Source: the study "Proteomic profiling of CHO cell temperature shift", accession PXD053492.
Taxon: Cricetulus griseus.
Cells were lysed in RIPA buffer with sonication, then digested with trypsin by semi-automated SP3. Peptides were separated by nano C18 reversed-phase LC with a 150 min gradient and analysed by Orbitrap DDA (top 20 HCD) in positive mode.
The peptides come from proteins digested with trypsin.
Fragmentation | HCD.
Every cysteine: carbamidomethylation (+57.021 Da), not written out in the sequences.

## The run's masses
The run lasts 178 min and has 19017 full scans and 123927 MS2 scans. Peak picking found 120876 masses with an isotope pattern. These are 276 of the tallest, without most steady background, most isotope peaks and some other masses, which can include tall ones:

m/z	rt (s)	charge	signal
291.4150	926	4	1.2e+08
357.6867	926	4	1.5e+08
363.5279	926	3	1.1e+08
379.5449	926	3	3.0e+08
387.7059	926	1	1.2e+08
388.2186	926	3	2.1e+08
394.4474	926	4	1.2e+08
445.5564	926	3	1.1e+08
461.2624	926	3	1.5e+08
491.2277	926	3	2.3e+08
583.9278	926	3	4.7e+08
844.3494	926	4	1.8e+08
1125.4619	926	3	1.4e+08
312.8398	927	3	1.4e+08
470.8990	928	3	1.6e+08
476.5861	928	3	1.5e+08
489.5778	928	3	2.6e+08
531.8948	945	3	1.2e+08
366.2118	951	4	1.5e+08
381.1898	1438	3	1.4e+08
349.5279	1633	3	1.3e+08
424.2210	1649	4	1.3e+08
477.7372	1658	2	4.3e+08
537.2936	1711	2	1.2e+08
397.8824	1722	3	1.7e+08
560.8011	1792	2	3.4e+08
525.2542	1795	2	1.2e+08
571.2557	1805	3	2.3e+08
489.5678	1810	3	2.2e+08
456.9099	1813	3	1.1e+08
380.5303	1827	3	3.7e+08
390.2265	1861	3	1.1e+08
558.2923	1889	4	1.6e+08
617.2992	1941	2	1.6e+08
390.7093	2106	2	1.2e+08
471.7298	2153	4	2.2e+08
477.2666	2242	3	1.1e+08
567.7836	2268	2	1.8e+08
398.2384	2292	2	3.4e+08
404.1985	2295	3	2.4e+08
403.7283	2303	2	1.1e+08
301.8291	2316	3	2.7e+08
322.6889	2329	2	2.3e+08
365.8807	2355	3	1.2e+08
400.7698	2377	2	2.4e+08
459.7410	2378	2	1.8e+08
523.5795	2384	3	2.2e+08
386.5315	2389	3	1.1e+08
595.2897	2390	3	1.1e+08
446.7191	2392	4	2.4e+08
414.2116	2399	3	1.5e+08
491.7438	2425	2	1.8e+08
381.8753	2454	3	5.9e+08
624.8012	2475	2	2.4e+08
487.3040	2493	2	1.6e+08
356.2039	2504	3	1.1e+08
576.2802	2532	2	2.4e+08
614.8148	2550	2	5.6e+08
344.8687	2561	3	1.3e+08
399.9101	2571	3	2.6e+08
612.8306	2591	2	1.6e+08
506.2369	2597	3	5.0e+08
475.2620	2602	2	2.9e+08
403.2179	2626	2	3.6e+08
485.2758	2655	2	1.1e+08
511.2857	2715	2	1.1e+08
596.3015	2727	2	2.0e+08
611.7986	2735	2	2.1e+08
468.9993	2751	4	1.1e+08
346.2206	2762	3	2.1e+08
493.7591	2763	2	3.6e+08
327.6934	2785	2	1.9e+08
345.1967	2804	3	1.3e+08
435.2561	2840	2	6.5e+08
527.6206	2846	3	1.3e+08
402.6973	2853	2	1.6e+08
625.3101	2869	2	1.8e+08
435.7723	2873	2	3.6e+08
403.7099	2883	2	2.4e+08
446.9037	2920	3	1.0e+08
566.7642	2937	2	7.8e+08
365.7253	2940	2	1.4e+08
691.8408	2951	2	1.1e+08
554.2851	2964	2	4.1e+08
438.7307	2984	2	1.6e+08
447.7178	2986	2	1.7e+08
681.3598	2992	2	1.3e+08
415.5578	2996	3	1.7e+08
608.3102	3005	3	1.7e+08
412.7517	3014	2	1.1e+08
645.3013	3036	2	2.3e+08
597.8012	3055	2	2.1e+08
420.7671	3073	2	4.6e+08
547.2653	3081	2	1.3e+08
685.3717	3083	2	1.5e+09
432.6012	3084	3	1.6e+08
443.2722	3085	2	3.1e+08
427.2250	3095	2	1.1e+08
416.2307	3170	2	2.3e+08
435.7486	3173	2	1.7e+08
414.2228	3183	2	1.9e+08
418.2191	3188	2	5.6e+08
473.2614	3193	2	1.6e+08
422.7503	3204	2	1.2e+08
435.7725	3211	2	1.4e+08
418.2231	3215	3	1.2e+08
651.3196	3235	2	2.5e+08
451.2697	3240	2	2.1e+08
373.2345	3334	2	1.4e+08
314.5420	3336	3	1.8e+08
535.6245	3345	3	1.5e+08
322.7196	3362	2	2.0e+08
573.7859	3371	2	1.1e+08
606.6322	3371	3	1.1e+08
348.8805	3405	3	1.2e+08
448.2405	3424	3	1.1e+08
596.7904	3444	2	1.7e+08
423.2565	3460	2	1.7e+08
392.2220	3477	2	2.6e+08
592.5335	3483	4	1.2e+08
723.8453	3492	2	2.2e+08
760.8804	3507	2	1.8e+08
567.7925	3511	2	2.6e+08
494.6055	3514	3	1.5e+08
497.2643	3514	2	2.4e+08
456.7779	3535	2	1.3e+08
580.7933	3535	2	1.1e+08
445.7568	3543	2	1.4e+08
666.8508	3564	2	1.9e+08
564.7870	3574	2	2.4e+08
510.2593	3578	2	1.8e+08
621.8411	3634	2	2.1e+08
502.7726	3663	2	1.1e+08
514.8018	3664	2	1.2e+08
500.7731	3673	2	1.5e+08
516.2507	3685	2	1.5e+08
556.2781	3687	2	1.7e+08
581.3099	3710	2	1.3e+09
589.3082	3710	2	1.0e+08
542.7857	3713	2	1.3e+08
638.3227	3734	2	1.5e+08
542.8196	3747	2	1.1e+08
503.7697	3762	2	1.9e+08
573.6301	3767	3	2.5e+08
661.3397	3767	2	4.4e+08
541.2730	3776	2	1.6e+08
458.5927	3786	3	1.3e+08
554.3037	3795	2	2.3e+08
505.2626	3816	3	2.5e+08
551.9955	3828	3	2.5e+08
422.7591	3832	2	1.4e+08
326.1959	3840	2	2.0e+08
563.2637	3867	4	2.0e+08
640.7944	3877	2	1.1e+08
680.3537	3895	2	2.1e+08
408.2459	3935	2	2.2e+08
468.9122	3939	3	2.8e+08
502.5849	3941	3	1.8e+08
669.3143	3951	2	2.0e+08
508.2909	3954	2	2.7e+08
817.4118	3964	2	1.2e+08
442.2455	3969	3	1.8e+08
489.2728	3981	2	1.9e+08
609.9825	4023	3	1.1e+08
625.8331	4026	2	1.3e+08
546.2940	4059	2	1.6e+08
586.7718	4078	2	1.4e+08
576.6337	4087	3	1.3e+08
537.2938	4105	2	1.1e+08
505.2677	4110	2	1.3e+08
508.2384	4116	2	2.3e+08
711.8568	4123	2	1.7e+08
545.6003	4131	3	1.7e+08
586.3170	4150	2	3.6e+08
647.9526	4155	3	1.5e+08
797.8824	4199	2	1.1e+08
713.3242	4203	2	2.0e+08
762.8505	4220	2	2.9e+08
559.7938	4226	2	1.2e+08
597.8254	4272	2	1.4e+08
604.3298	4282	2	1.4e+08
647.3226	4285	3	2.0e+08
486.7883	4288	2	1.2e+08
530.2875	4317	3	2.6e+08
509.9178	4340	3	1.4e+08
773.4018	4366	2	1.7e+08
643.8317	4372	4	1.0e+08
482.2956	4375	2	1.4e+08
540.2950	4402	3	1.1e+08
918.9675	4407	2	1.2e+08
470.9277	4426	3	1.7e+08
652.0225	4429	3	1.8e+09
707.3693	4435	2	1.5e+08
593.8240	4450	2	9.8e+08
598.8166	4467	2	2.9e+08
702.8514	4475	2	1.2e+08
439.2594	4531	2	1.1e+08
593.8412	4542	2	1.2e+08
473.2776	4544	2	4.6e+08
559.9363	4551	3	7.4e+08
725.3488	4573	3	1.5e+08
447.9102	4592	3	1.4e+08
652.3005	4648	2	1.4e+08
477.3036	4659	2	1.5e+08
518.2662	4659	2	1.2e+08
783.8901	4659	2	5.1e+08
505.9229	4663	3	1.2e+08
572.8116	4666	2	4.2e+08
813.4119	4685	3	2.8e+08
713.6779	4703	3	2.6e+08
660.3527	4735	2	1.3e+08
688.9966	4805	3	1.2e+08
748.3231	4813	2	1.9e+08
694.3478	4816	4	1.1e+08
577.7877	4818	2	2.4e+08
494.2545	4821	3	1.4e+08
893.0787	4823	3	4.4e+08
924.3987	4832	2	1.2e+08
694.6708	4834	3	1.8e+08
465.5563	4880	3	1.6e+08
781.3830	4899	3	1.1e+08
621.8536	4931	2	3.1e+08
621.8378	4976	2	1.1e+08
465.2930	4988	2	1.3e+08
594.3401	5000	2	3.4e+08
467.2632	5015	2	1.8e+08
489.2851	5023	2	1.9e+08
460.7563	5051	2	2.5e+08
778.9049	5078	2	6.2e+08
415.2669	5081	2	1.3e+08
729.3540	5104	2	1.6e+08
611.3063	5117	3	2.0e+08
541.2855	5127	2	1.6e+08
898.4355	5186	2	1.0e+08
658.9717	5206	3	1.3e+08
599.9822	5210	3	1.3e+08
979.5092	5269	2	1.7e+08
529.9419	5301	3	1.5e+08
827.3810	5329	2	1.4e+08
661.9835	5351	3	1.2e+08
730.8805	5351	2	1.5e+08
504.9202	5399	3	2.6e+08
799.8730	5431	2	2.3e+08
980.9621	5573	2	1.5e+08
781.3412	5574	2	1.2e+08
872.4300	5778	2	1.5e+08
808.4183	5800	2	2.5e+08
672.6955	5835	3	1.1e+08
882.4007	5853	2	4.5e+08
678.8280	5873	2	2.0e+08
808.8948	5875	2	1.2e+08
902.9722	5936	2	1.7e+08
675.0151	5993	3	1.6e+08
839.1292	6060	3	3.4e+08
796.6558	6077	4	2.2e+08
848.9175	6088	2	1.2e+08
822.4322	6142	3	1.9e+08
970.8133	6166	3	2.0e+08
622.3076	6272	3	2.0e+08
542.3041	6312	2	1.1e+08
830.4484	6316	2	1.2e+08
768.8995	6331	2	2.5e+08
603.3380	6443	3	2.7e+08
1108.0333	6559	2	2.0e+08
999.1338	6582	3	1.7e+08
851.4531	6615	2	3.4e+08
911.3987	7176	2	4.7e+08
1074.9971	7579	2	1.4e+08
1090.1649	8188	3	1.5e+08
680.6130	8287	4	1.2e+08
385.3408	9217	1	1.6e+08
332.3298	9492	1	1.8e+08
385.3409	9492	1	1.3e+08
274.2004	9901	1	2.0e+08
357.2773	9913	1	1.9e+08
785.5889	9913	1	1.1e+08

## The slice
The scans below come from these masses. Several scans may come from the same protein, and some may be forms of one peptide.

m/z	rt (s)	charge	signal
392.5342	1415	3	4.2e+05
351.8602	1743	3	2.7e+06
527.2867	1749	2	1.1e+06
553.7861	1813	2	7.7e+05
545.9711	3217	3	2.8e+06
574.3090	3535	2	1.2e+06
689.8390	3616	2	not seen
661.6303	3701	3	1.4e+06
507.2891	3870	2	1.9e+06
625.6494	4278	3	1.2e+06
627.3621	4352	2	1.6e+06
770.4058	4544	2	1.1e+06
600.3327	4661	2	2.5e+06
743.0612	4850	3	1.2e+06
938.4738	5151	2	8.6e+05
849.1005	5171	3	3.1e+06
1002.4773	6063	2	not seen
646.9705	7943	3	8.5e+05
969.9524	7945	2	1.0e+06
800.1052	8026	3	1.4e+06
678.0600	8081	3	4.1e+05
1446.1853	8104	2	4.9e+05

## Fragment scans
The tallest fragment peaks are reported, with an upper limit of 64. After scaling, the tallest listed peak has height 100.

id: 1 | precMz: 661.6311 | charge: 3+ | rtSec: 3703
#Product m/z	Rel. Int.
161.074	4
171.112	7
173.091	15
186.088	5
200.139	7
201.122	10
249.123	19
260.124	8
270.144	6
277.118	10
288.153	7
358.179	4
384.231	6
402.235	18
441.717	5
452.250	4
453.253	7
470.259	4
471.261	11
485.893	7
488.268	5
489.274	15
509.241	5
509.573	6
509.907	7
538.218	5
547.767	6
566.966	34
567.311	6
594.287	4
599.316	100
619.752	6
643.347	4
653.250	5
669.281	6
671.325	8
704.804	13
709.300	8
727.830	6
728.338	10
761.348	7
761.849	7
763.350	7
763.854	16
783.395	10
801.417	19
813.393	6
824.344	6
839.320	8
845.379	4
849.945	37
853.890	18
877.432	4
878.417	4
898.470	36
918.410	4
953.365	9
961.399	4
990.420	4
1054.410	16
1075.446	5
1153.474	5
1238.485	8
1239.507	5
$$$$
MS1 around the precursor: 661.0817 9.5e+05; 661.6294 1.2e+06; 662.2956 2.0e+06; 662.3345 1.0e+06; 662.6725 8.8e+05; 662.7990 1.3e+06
Peaks accounted for:
mz,ion
709.300,y6
824.344,y7 +D
961.399,y8 +H
1075.446,y9 +N
538.218,y9++
1238.485,y10 +Y
619.752,y10++
669.281,y11++ +V
704.804,y12++ +A
761.348,y13++ +L
853.890,y15++ +GQ
918.410,y16++ +E
277.118,b2 +FE
845.379,y15-NH3++
249.123,a2
761.849,y13++ iso1
Assignment: FEGQLAVYNHDGGPCYR
Match confidence: 99%

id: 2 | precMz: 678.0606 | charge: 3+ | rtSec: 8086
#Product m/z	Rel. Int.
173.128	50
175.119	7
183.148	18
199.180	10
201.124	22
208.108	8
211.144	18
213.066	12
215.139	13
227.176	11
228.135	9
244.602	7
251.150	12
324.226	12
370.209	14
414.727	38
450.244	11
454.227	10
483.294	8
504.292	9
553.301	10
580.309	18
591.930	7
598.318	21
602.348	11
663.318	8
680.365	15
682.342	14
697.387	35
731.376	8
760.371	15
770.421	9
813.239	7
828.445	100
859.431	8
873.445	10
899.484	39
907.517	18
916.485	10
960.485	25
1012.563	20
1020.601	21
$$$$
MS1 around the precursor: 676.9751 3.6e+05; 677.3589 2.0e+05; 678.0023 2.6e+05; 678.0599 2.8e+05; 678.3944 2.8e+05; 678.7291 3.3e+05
Peaks accounted for:
mz,ion
602.348,y5
828.445,y7 +PE
414.727,y7++
899.484,y8 +A
450.244,y8++
1012.563,y9 +L
598.318,b5
697.387,b6 +V
907.517,b8 +PL
1020.601,b9 +L
580.309,b5-H2O
680.365,b6-NH3
215.139,a2
183.148,internal PL-CO
199.180,internal LL-CO
211.144,internal PL
227.176,internal LL
228.135,internal NL
324.226,internal PLL
454.227,internal PENL
553.301,internal PENLV
682.342,internal PENLVE
Assignment: ELQNLVPLLLAPENLVEK
Match confidence: 90%

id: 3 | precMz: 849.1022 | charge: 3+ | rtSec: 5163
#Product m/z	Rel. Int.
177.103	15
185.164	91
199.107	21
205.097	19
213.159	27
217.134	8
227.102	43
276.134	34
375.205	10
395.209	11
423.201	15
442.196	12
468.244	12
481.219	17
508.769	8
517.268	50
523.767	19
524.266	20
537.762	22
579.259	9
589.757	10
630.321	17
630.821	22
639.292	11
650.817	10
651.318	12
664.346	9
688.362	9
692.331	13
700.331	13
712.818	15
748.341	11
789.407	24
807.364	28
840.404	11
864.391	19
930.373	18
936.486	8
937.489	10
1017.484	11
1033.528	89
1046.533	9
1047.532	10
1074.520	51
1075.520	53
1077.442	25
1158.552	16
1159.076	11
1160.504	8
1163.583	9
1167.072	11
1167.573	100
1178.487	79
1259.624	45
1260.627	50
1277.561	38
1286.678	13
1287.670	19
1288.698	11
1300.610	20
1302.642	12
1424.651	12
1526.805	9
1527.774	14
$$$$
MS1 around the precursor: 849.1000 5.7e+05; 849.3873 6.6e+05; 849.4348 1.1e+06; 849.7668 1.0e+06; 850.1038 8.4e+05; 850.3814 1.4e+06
Peaks accounted for:
mz,ion
688.362,y6
789.407,y7 +T
395.209,y7++
936.486,y8 +F
1033.528,y9 +P
517.268,y9++
1259.624,y11 +PE
630.321,y11++
1167.072,y21++
213.159,b2 +VI
1286.678,b12
1158.552,y21-NH3++
185.164,a2
423.201,internal HLDG
442.196,internal PSQE
692.331,internal PSQEHL
630.821,y11++ iso1
1260.627,y11 iso1
Assignment: VIPSQEHLDGPLPEPFTNGEIQK
Match confidence: 90%

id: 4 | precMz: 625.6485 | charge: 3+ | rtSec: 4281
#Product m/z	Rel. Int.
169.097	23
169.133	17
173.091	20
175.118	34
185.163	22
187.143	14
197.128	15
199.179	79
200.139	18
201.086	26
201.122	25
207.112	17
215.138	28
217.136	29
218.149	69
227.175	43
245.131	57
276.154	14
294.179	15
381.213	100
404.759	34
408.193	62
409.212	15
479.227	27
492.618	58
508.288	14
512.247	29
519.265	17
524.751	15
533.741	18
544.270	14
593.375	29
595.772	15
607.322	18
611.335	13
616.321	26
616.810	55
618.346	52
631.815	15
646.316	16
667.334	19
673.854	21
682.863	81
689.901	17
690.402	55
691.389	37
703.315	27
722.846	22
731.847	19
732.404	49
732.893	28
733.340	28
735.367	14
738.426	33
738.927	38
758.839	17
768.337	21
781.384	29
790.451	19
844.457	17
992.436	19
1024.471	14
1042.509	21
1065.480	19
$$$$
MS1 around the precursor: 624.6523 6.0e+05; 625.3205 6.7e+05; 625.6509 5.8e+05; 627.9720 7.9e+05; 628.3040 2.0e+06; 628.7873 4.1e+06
Peaks accounted for:
mz,ion
175.118,y1 +R
404.759,y7++
631.815,y11++
667.334,y12++ +A
731.847,y13++ +E
781.384,y14++ +V
201.086,b2 +EA
544.270,y9-NH3++
618.346,y12-H3PO4++
682.863,y13-H3PO4++
722.846,y13-H2O++
732.404,y14-H3PO4++
173.091,a2
Assignment: EALVEAASES(ph)PRPALVR
Match confidence: 70%
Alternatives: EALVEAAS(ph)ESPRPALVR, 20%

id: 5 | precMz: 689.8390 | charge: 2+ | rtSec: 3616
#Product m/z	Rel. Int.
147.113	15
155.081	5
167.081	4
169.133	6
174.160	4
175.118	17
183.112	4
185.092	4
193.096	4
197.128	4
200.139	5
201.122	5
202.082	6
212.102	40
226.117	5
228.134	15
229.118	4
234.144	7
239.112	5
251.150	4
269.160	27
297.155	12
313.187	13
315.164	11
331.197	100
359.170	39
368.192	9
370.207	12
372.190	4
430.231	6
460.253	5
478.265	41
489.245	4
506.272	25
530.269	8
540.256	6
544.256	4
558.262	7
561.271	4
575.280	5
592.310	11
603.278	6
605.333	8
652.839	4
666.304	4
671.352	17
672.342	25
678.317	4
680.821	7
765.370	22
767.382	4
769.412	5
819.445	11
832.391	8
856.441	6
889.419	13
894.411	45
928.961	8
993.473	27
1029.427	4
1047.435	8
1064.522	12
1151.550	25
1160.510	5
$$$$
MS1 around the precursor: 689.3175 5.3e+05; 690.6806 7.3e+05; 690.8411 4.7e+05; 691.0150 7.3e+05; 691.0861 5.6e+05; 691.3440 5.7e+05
Peaks accounted for:
mz,ion
175.118,y1 +R
506.272,y4 +PYA
605.333,y5 +V
765.370,y6 +C
894.411,y7 +E
993.473,y8 +V
1064.522,y9 +A
1151.550,y10 +S
228.134,b2 +LN
315.164,b3 +S
489.245,y4-NH3
297.155,b3-H2O
368.192,b4-H2O
200.139,a2
Assignment: LNSAVECVPYAR
Match confidence: 99%

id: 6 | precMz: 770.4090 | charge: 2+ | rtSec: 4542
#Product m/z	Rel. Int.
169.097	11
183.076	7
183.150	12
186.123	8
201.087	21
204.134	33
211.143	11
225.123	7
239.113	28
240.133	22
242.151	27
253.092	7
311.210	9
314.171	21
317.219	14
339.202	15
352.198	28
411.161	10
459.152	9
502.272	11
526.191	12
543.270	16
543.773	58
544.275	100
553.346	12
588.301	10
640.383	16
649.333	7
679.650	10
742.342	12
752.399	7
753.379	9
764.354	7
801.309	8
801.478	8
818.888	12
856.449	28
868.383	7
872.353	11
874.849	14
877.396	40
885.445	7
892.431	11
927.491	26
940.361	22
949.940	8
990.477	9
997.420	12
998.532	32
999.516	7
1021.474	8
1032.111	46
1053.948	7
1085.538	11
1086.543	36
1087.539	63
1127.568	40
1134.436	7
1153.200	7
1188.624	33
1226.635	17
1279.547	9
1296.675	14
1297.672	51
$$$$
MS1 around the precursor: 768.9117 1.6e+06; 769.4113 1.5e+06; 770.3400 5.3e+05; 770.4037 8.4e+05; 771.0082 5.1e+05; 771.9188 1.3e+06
Peaks accounted for:
mz,ion
553.346,y5
640.383,y6 +S
856.449,y8 +SE
927.491,y9 +A
998.532,y10 +A
1127.568,y11 +E
1226.635,y12 +V
201.087,b2 +EA
314.171,b3 +L
752.399,y7-NH3
183.076,b2-H2O
753.379,b8-H2O
Assignment: EALVEAASESPRPAL
Match confidence: 90%

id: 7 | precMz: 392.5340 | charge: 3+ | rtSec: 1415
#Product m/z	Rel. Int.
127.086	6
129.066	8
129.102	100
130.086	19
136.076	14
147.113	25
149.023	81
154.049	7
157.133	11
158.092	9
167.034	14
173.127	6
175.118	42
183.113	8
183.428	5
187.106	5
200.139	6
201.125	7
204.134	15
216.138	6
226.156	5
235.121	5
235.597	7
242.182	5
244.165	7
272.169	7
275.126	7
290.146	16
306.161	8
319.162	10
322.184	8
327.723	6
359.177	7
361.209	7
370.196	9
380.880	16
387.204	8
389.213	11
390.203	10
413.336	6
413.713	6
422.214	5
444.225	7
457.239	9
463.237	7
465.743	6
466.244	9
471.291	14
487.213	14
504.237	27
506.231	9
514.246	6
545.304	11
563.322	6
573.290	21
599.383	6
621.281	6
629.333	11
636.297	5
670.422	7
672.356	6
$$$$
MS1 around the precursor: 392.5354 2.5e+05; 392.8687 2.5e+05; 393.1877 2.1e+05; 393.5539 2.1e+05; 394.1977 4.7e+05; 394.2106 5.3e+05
Peaks accounted for:
mz,ion
147.113,y1 +K
204.134,y2 +G
319.162,y3 +D
390.203,y4 +A
504.237,y5 +N
216.138,b2 +SK
573.290,b5 +LDE
672.356,b6 +V
129.102,y1-H2O
130.086,y1-NH3
187.106,y2-NH3
487.213,y5-NH3
Assignment: SKLDEVNADGK
Match confidence: 99%

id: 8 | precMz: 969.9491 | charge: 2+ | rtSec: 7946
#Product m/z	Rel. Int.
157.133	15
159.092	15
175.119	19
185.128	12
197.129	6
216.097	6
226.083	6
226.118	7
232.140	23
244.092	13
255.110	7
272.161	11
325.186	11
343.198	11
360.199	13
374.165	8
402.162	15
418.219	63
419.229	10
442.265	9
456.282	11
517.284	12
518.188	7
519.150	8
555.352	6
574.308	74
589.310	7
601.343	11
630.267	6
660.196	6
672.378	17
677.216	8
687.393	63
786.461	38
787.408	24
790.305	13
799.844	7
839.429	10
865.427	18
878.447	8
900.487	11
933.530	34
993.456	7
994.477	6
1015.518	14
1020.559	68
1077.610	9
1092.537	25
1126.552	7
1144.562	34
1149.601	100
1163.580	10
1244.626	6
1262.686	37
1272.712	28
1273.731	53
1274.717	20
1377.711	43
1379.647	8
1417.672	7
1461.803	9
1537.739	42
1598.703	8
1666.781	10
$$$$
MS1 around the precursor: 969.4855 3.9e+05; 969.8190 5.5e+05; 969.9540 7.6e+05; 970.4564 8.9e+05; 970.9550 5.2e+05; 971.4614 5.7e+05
Peaks accounted for:
mz,ion
175.119,y1 +R
232.140,y2 +G
418.219,y3 +W
517.284,y4 +V
574.308,y5 +G
687.393,y6 +L
786.461,y7 +V
933.530,y8 +F
1020.559,y9 +S
1149.601,y10 +E
1262.686,y11 +I
1377.711,y12 +D
1537.739,y13 +C
1666.781,y14 +E
402.162,b4
677.216,b6 +CD
790.305,b7 +I
255.110,b3-H2O
660.196,b6-NH3
374.165,a4
216.097,internal TN
226.083,internal NE-H2O
244.092,internal NE
518.188,internal ECDI
519.150,internal NECD
159.092,imm W
Assignment: GTNECDIESFVLGVWGR
Match confidence: 99%
Probable second peptide in the scan: VAEFFQGVDVIVNASSVEDIDAGAIGQR/3 at m/z 969.49, with y3 360.199, y6 601.343, y7 672.378, y8 787.408, y9 900.487, y10 1015.518, b10 1092.537, y11 1144.562

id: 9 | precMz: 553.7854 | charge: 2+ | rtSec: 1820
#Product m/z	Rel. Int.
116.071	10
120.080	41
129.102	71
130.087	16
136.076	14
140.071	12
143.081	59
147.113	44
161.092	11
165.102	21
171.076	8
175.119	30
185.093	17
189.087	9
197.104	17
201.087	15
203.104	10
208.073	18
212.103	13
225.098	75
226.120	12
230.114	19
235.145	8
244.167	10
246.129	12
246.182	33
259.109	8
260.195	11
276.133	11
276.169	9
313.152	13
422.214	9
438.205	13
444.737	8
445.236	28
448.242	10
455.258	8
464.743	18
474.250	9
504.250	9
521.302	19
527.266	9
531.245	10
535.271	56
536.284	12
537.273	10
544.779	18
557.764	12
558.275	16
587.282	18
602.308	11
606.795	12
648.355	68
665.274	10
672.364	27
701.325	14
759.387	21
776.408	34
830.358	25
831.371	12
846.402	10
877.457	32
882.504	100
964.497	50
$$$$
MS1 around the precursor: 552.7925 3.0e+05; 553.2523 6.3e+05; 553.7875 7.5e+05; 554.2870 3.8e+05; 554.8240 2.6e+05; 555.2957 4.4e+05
Peaks accounted for:
mz,ion
147.113,y1 +K
246.182,y2 +V
448.242,y4 +SD
535.271,y5 +S
648.355,y6 +I
776.408,y7 +Q
877.457,y8 +T
964.497,y9 +S
143.081,b2 +AA
230.114,b3 +S
129.102,y1-H2O
130.087,y1-NH3
759.387,y7-NH3
212.103,b3-H2O
313.152,b4-H2O
544.779,parent-H2O++
Assignment: AASTQISSDVK
Match confidence: 99%

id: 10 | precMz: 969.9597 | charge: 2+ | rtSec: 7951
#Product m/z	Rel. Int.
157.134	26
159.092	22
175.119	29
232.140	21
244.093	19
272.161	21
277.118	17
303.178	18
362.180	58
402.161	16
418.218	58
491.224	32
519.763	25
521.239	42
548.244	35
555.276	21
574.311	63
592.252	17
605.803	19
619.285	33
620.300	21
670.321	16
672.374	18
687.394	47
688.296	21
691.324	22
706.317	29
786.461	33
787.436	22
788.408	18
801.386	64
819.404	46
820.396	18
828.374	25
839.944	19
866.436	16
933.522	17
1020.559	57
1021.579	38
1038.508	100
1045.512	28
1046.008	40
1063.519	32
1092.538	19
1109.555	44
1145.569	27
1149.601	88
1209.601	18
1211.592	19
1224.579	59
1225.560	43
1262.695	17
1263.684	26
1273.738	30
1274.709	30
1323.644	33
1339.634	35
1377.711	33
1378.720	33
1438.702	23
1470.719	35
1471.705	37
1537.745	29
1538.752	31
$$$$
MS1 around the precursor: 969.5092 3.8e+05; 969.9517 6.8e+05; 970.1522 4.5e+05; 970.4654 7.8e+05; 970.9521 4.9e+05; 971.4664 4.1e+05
Same precursor as scan 8 and at about the same time. Recurring here: scan 8's y6, y7, y8, y9, y10, y11, y12 and y13.
Peaks accounted for:
mz,ion
175.119,y1 +R
232.140,y2 +G
418.218,y3 +W
574.311,y5 +GV
687.394,y6 +L
786.461,y7 +V
933.522,y8 +F
1020.559,y9 +S
1149.601,y10 +E
1262.695,y11 +I
1377.711,y12 +D
1537.745,y13 +C
402.161,b4
159.092,imm W
1378.720,y12 iso1
1538.752,y13 iso1
Assignment: GTNECDIESFVLGVWGR
Match confidence: 90%

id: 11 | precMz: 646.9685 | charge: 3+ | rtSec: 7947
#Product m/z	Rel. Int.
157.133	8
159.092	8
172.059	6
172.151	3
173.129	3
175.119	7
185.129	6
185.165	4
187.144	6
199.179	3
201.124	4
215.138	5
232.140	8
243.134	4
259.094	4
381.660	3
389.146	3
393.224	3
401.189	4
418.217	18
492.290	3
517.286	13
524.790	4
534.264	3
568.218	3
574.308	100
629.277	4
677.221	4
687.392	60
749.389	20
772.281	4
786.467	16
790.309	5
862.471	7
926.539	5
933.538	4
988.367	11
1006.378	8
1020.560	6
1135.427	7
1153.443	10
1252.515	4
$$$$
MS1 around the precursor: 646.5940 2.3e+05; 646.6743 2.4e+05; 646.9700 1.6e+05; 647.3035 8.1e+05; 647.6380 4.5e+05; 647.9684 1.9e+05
The same neutral mass as scan 8, at another charge and at about the same time. Shared peaks include scan 8's y2, y3, y4, y5, y6, y7, y8 and y9.
Peaks accounted for:
mz,ion
175.119,y1 +R
232.140,y2 +G
418.217,y3 +W
517.286,y4 +V
574.308,y5 +G
687.392,y6 +L
786.467,y7 +V
933.538,y8 +F
1020.560,y9 +S
677.221,b6
790.309,b7 +I
1006.378,b9 +ES
1153.443,b10 +F
1252.515,b11 +V
401.189,y3-NH3
988.367,b9-H2O
1135.427,b10-H2O
215.138,internal IE-CO
243.134,internal IE
389.146,internal CDI
159.092,imm W
Assignment: GTNECDIESFVLGVWGR
Match confidence: 99%

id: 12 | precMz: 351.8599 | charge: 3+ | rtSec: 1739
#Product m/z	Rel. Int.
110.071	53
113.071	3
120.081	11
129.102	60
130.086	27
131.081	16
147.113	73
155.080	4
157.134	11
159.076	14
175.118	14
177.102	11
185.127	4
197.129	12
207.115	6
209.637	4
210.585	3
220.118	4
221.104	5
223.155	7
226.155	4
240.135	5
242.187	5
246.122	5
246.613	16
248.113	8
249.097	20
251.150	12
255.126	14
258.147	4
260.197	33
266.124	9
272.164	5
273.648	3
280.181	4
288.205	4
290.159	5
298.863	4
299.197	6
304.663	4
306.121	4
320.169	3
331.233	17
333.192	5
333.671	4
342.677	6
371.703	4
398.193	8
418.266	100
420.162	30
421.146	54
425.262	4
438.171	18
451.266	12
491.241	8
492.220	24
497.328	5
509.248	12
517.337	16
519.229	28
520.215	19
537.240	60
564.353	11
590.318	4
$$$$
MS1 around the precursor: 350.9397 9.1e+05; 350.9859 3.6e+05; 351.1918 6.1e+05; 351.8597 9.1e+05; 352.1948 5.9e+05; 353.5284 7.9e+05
Peaks accounted for:
mz,ion
147.113,y1 +K
260.197,y2 +I
331.233,y3 +A
418.266,y4 +S
209.637,y4++
517.337,y5 +V
266.124,b2 +QH
438.171,b4 +GD
537.240,b5 +V
129.102,y1-H2O
130.086,y1-NH3
242.187,y2-H2O
248.113,b2-H2O
249.097,b2-NH3
306.121,b3-NH3
420.162,b4-H2O
421.146,b4-NH3
210.585,b4-H2O++
519.229,b5-H2O
520.215,b5-NH3
509.248,a5
131.081,internal SA-CO
157.134,internal AI-CO
159.076,internal SA
185.127,internal AI
110.071,imm H
Assignment: QHGDVVSAIK
Match confidence: 99%

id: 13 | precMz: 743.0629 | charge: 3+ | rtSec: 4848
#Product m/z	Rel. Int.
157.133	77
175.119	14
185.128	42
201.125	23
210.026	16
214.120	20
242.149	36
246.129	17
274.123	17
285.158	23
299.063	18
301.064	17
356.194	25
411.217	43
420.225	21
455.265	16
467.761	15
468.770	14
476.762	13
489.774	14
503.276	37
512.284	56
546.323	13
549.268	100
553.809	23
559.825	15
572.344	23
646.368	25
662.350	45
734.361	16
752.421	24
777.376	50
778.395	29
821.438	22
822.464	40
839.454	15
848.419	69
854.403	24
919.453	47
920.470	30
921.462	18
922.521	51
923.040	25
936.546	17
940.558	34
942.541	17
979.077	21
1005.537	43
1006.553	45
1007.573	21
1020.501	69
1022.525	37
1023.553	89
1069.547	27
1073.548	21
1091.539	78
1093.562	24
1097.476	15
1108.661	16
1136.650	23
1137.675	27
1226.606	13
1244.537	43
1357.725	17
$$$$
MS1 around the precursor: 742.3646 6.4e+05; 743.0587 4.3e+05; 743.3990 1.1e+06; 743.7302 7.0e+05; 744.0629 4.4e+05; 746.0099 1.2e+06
Peaks accounted for:
mz,ion
549.268,y5
662.350,y6 +L
777.376,y7 +D
848.419,y8 +A
919.453,y9 +A
1020.501,y10 +T
1091.539,y11 +A
185.128,b2 +AI
468.770,b9++
1023.553,b10 +S
512.284,b10++
1136.650,b11 +I
1069.547,y21-H2O++
1005.537,b10-H2O
503.276,b10-H2O++
559.825,b11-H2O++
157.133,a2
201.125,internal SI
214.120,internal VN
Assignment: AIPRPTSVNSIATAADLPSSMK
Match confidence: 90%

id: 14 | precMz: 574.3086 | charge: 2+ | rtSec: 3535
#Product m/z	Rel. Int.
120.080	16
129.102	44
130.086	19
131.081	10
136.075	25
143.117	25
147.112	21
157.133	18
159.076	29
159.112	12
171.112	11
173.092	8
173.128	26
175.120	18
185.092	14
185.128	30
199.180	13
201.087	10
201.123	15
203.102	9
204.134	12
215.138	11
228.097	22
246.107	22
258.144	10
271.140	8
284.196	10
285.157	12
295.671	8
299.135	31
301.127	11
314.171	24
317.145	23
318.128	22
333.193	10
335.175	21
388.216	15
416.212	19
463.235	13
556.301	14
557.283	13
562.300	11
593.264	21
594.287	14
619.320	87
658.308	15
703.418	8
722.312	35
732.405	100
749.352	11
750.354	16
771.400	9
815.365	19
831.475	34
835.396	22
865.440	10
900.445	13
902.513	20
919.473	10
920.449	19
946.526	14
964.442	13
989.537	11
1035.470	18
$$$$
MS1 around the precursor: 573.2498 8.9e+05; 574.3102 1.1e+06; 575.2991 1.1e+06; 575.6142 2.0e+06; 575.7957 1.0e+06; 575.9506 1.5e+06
Peaks accounted for:
mz,ion
147.112,y1 +K
204.134,y2 +G
335.175,y3 +M
463.235,y4 +Q
562.300,y5 +V
619.320,y6 +G
732.405,y7 +L
831.475,y8 +V
902.513,y9 +A
989.537,y10 +S
159.076,b2 +TG
246.107,b3 +S
317.145,b4 +A
416.212,b5 +V
129.102,y1-H2O
130.086,y1-NH3
228.097,b3-H2O
299.135,b4-H2O
131.081,a2
388.216,a5
143.117,internal AV-CO
171.112,internal AV
258.144,internal SAV
284.196,internal AVL
285.157,internal GVQ
Assignment: TGSAVLGVQMGK
Match confidence: 99%

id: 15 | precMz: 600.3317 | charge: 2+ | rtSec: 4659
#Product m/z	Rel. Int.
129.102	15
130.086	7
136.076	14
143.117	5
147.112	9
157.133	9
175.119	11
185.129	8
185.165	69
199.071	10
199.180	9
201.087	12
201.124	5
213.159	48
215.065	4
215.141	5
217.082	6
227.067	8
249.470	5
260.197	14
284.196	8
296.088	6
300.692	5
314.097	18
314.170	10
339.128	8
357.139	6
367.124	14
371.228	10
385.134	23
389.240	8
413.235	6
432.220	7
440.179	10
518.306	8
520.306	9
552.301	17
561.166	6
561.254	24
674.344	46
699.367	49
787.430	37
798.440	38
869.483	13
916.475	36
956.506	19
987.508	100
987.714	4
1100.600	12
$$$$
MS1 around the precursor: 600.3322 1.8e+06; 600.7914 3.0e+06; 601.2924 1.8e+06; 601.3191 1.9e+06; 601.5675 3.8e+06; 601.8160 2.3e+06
Peaks accounted for:
mz,ion
175.119,y1 +R
432.220,y3 +QE
561.254,y4 +E
674.344,y5 +L
787.430,y6 +L
916.475,y7 +E
987.508,y8 +A
1100.600,y9 +L
213.159,b2 +VL
284.196,b3 +A
413.235,b4 +E
185.165,a2
157.133,internal LA-CO
185.129,internal LA
201.087,internal AE
314.170,internal LAE
Assignment: VLAELLEQER
Match confidence: 99%
Probable second peptide in the scan: EDSAVFYELK/2 at m/z 600.79, with y1 147.112, y2 260.197, y3 389.240, y4 552.301, y5 699.367, y6 798.440, y8 956.506

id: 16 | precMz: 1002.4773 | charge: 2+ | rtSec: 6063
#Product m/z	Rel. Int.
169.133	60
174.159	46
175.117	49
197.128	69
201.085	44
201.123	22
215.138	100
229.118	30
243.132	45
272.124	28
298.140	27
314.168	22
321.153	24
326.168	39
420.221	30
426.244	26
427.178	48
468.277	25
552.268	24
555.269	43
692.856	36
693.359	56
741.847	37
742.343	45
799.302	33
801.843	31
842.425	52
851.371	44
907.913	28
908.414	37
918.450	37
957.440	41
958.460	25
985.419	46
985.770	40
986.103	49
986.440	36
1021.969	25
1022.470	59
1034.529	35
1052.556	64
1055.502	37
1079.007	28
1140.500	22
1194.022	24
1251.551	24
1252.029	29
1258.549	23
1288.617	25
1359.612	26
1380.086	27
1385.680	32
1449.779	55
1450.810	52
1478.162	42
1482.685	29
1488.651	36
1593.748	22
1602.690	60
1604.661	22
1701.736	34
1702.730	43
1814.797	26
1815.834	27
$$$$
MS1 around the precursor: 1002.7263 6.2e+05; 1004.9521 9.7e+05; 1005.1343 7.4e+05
Peaks accounted for: nothing assigned
Assignment: none found

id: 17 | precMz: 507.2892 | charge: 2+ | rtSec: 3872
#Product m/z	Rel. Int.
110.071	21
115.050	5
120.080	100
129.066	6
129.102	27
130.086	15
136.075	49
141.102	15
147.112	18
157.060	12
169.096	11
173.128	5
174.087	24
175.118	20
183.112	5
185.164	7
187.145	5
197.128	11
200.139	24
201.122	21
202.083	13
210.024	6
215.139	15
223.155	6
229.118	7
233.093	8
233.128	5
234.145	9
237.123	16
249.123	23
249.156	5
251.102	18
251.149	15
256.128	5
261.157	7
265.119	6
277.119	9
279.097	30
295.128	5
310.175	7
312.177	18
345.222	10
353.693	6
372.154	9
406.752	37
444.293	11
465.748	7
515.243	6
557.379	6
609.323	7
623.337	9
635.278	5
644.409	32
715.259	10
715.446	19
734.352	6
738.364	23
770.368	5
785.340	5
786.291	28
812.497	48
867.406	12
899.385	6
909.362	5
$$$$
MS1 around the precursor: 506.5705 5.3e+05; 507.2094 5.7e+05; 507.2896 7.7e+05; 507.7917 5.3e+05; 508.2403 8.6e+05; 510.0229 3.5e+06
Peaks accounted for:
mz,ion
175.118,y1 +R
345.222,y3 +GL
444.293,y4 +V
557.379,y5 +L
644.409,y6 +S
715.446,y7 +A
812.497,y8 +P
406.752,y8++
202.083,b2 +NS
174.087,a2
256.128,internal SPA
Assignment: NSPASLVGLR
Match confidence: 99%

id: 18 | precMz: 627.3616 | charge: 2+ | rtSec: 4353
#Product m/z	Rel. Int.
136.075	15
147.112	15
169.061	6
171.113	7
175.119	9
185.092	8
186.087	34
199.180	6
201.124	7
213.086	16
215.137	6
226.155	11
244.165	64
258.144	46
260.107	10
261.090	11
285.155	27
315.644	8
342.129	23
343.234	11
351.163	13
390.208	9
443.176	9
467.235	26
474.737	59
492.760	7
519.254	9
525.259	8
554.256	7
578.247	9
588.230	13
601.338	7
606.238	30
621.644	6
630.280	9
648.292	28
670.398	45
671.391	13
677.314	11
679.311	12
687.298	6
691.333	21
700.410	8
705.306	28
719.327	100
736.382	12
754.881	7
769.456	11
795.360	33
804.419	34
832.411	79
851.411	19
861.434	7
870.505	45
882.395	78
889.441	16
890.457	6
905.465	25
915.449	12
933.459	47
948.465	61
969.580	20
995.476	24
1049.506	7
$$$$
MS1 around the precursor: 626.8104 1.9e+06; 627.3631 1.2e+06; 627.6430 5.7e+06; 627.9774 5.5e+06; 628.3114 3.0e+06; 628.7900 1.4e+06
Peaks accounted for:
mz,ion
175.119,y1 +R
769.456,y7
870.505,y8 +T
969.580,y9 +V
186.087,b2 +AN
285.155,b3 +V
169.061,b2-NH3
Assignment: ANVVTVPTSLPR
Match confidence: 90%

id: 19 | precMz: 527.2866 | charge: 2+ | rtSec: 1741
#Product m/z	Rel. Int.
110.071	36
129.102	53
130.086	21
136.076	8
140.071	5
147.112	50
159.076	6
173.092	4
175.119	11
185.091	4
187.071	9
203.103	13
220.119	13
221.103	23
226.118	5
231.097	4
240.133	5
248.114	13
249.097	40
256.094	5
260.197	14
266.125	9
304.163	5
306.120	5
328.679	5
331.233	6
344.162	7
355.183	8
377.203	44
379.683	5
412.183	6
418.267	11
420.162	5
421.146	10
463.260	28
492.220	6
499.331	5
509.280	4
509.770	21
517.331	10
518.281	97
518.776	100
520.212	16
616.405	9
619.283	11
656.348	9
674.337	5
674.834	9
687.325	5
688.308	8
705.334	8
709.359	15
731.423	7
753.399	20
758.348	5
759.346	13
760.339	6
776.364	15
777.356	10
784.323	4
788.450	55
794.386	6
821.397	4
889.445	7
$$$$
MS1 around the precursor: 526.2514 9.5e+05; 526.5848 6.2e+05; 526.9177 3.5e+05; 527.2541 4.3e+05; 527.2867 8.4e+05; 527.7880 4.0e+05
Same neutral mass as scan 12, at another charge and at about the same time. The peaks in common include that scan's b2, y1, y2, y3, y4 and y5.
Peaks accounted for:
mz,ion
147.112,y1 +K
260.197,y2 +I
331.233,y3 +A
418.267,y4 +S
517.331,y5 +V
616.405,y6 +V
731.423,y7 +D
788.450,y8 +G
463.260,y9++ +H
266.125,b2 +QH
794.386,b8
129.102,y1-H2O
130.086,y1-NH3
499.331,y5-H2O
248.114,b2-H2O
249.097,b2-NH3
306.120,b3-NH3
420.162,b4-H2O
421.146,b4-NH3
520.212,b5-NH3
619.283,b6-NH3
705.334,b7-H2O
776.364,b8-H2O
777.356,b8-NH3
889.445,b9-H2O
518.281,parent-H2O++
518.776,parent-NH3++
159.076,internal SA
110.071,imm H
Assignment: QHGDVVSAIK
Match confidence: 99%

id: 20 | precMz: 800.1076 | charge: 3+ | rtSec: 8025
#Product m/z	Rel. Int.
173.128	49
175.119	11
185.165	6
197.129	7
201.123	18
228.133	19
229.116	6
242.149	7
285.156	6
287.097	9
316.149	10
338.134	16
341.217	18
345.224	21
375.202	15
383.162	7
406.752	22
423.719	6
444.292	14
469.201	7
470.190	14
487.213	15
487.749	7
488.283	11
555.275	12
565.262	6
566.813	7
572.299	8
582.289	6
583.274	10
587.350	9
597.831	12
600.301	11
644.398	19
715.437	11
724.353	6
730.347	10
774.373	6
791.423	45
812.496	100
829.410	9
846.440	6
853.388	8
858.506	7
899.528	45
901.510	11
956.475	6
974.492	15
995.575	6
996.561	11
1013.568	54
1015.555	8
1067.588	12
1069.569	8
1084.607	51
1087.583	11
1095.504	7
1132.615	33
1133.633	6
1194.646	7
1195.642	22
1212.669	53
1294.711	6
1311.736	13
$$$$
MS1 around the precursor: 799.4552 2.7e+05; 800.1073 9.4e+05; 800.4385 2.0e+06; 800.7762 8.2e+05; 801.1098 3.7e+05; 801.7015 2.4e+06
Relative to scan 17, this peptide measures about 1384.74 Da heavier. The peaks in common include that scan's y1, y3, y4, y7, y8 and y8++.
Peaks accounted for:
mz,ion
175.119,y1 +R
345.224,y3 +GL
444.292,y4 +V
715.437,y7 +ASL
812.496,y8 +P
406.752,y8++
899.528,y9 +S
1013.568,y10 +N
1084.607,y11 +A
1212.669,y12 +Q
1311.736,y13 +V
201.123,b2 +SI
316.149,b3 +D
487.213,b5 +NG
600.301,b6 +I
846.440,b8 +FV
974.492,b9 +Q
1087.583,b10 +L
1067.588,y11-NH3
1194.646,y12-H2O
1195.642,y12-NH3
597.831,y12-H2O++
1294.711,y13-NH3
469.201,b5-H2O
470.190,b5-NH3
582.289,b6-H2O
583.274,b6-NH3
730.347,b7-NH3
829.410,b8-NH3
956.475,b9-H2O
1069.569,b10-H2O
173.128,a2
572.299,a6
228.133,internal VQ
229.116,internal ID
242.149,internal QL
285.156,internal NGI
287.097,internal DNG
341.217,internal VQL
375.202,internal FVQ
488.283,internal IFVQ
Assignment: SIDNGIFVQLVQANSPASLVGLR
Match confidence: 99%

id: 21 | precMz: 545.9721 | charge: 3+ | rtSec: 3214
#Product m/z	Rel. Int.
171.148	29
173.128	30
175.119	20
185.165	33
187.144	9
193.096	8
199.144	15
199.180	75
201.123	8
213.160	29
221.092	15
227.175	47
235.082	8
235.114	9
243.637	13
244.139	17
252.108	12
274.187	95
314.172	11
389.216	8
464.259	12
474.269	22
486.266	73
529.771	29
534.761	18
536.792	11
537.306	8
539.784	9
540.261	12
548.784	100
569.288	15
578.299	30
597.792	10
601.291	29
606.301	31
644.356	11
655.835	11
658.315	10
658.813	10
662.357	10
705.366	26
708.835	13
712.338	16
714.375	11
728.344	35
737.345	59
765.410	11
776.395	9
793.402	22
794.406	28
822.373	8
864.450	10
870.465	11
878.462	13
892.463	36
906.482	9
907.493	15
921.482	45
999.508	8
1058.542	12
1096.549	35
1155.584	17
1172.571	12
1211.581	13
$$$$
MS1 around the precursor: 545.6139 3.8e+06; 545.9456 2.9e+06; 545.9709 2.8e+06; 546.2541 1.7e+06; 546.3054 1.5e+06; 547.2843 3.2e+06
Peaks accounted for:
mz,ion
870.465,y7
999.508,y8 +E
548.784,y9++ +P
1211.581,y10 +D
606.301,y10++
655.835,y11++ +V
705.366,y12++ +V
227.175,b2 +LL
539.784,y9-H2O++
199.180,a2
314.172,internal VVD
Assignment: LLVVDPETDEHLKK
Match confidence: 90%

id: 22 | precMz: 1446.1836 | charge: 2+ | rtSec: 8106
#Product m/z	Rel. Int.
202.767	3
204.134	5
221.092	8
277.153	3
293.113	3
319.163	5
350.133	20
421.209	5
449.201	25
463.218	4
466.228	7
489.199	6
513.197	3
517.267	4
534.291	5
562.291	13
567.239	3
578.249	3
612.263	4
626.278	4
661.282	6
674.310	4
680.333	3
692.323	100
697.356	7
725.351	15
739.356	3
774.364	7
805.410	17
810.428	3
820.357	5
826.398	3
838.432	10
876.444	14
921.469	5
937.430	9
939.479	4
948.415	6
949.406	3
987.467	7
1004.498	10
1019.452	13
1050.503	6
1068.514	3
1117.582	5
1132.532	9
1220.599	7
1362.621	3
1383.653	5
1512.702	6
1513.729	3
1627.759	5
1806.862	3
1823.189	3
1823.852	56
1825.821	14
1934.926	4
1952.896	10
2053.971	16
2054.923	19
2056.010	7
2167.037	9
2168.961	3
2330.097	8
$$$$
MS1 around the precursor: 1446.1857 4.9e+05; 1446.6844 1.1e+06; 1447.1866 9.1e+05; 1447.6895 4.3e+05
Peaks accounted for: nothing assigned
Assignment: unassigned

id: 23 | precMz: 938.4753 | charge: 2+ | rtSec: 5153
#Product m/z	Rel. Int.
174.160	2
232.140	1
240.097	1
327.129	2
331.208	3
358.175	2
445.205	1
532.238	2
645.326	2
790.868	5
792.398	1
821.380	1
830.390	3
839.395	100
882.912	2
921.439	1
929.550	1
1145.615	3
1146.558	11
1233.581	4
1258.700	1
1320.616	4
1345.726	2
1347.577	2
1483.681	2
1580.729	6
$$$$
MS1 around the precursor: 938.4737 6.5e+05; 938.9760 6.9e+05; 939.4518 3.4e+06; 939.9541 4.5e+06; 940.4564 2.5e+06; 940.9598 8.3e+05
Peaks accounted for:
mz,ion
929.550,y9
1145.615,y11 +SE
1258.700,y12 +L
1345.726,y13 +S
240.097,b2-H2O
327.129,b3-H2O
Assignment: EQSWSLSEAQVQASVVK
Match confidence: 90%
Probable second peptide in the scan: LSPPYSSPQEFAQDVGR/2 at m/z 939.45, with y2 232.140, y3 331.208, b6 645.326, y7 792.398, y8 921.439, y10 1146.558, b11 1233.581, y12 1320.616, y13 1483.681, y14 1580.729

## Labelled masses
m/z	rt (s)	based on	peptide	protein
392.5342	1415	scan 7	SKLDEVNADGK	Tcof1
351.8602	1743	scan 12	QHGDVVSAIK	Slc9a3r1
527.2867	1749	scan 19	QHGDVVSAIK	Slc9a3r1
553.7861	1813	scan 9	AASTQISSDVK	Tcof1
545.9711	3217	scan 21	LLVVDPETDEHLKK	Slc9a3r1
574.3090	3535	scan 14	TGSAVLGVQMGK	Tcof1
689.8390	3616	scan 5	LNSAVECVPYAR	MOCS3
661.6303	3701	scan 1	FEGQLAVYNHDGGPCYR	MOCS3
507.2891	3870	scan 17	NSPASLVGLR	Sdcbp
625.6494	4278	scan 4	EALVEAASES(ph)PRPALVR (site uncertain)	Slc9a3r1
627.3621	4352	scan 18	ANVVTVPTSLPR	Tcof1
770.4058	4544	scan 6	EALVEAASESPRPAL	Slc9a3r1
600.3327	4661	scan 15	VLAELLEQER	Tcof1
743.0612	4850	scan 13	AIPRPTSVNSIATAADLPSSMK	Tcof1
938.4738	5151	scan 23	EQSWSLSEAQVQASVVK	Tcof1
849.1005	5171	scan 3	VIPSQEHLDGPLPEPFTNGEIQK	Slc9a3r1
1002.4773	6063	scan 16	unknown	-
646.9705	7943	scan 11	GTNECDIESFVLGVWGR	Tinagl1
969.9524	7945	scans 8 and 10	GTNECDIESFVLGVWGR	Tinagl1
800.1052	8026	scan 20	SIDNGIFVQLVQANSPASLVGLR	Sdcbp
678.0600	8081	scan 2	ELQNLVPLLLAPENLVEK	Atl2
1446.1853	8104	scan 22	unknown	-

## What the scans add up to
- Scans 1 and 5: 2 peptides of Adenylyltransferase and sulfurtransferase MOCS3 (MOCS3, A0A8C2LH35). These scans cover residues 149-160 and 209-225 of its 461 residues.
- Scans 3, 4, 6, 12, 19 and 21: 5 peptides of Na(+)/H(+) exchange regulatory cofactor NHE-RF (Slc9a3r1, G3GTH2). These scans cover residues 88-101, 206-215, 239-261 and 266-282 of its 354 residues.
- Scans 7, 9, 13, 14, 15, 18 and 23: 7 peptides of Treacle protein isoform X2 (Tcof1, A0A9J7GTW8). These scans cover residues 102-123, 468-479, 930-941, 963-973, 1171-1197 and 1240-1250 of its 1348 residues.
- Scans 17 and 20: 2 peptides of Syndecan binding protein (Sdcbp, G3HD57). These scans cover residues 131-153 of its 298 residues.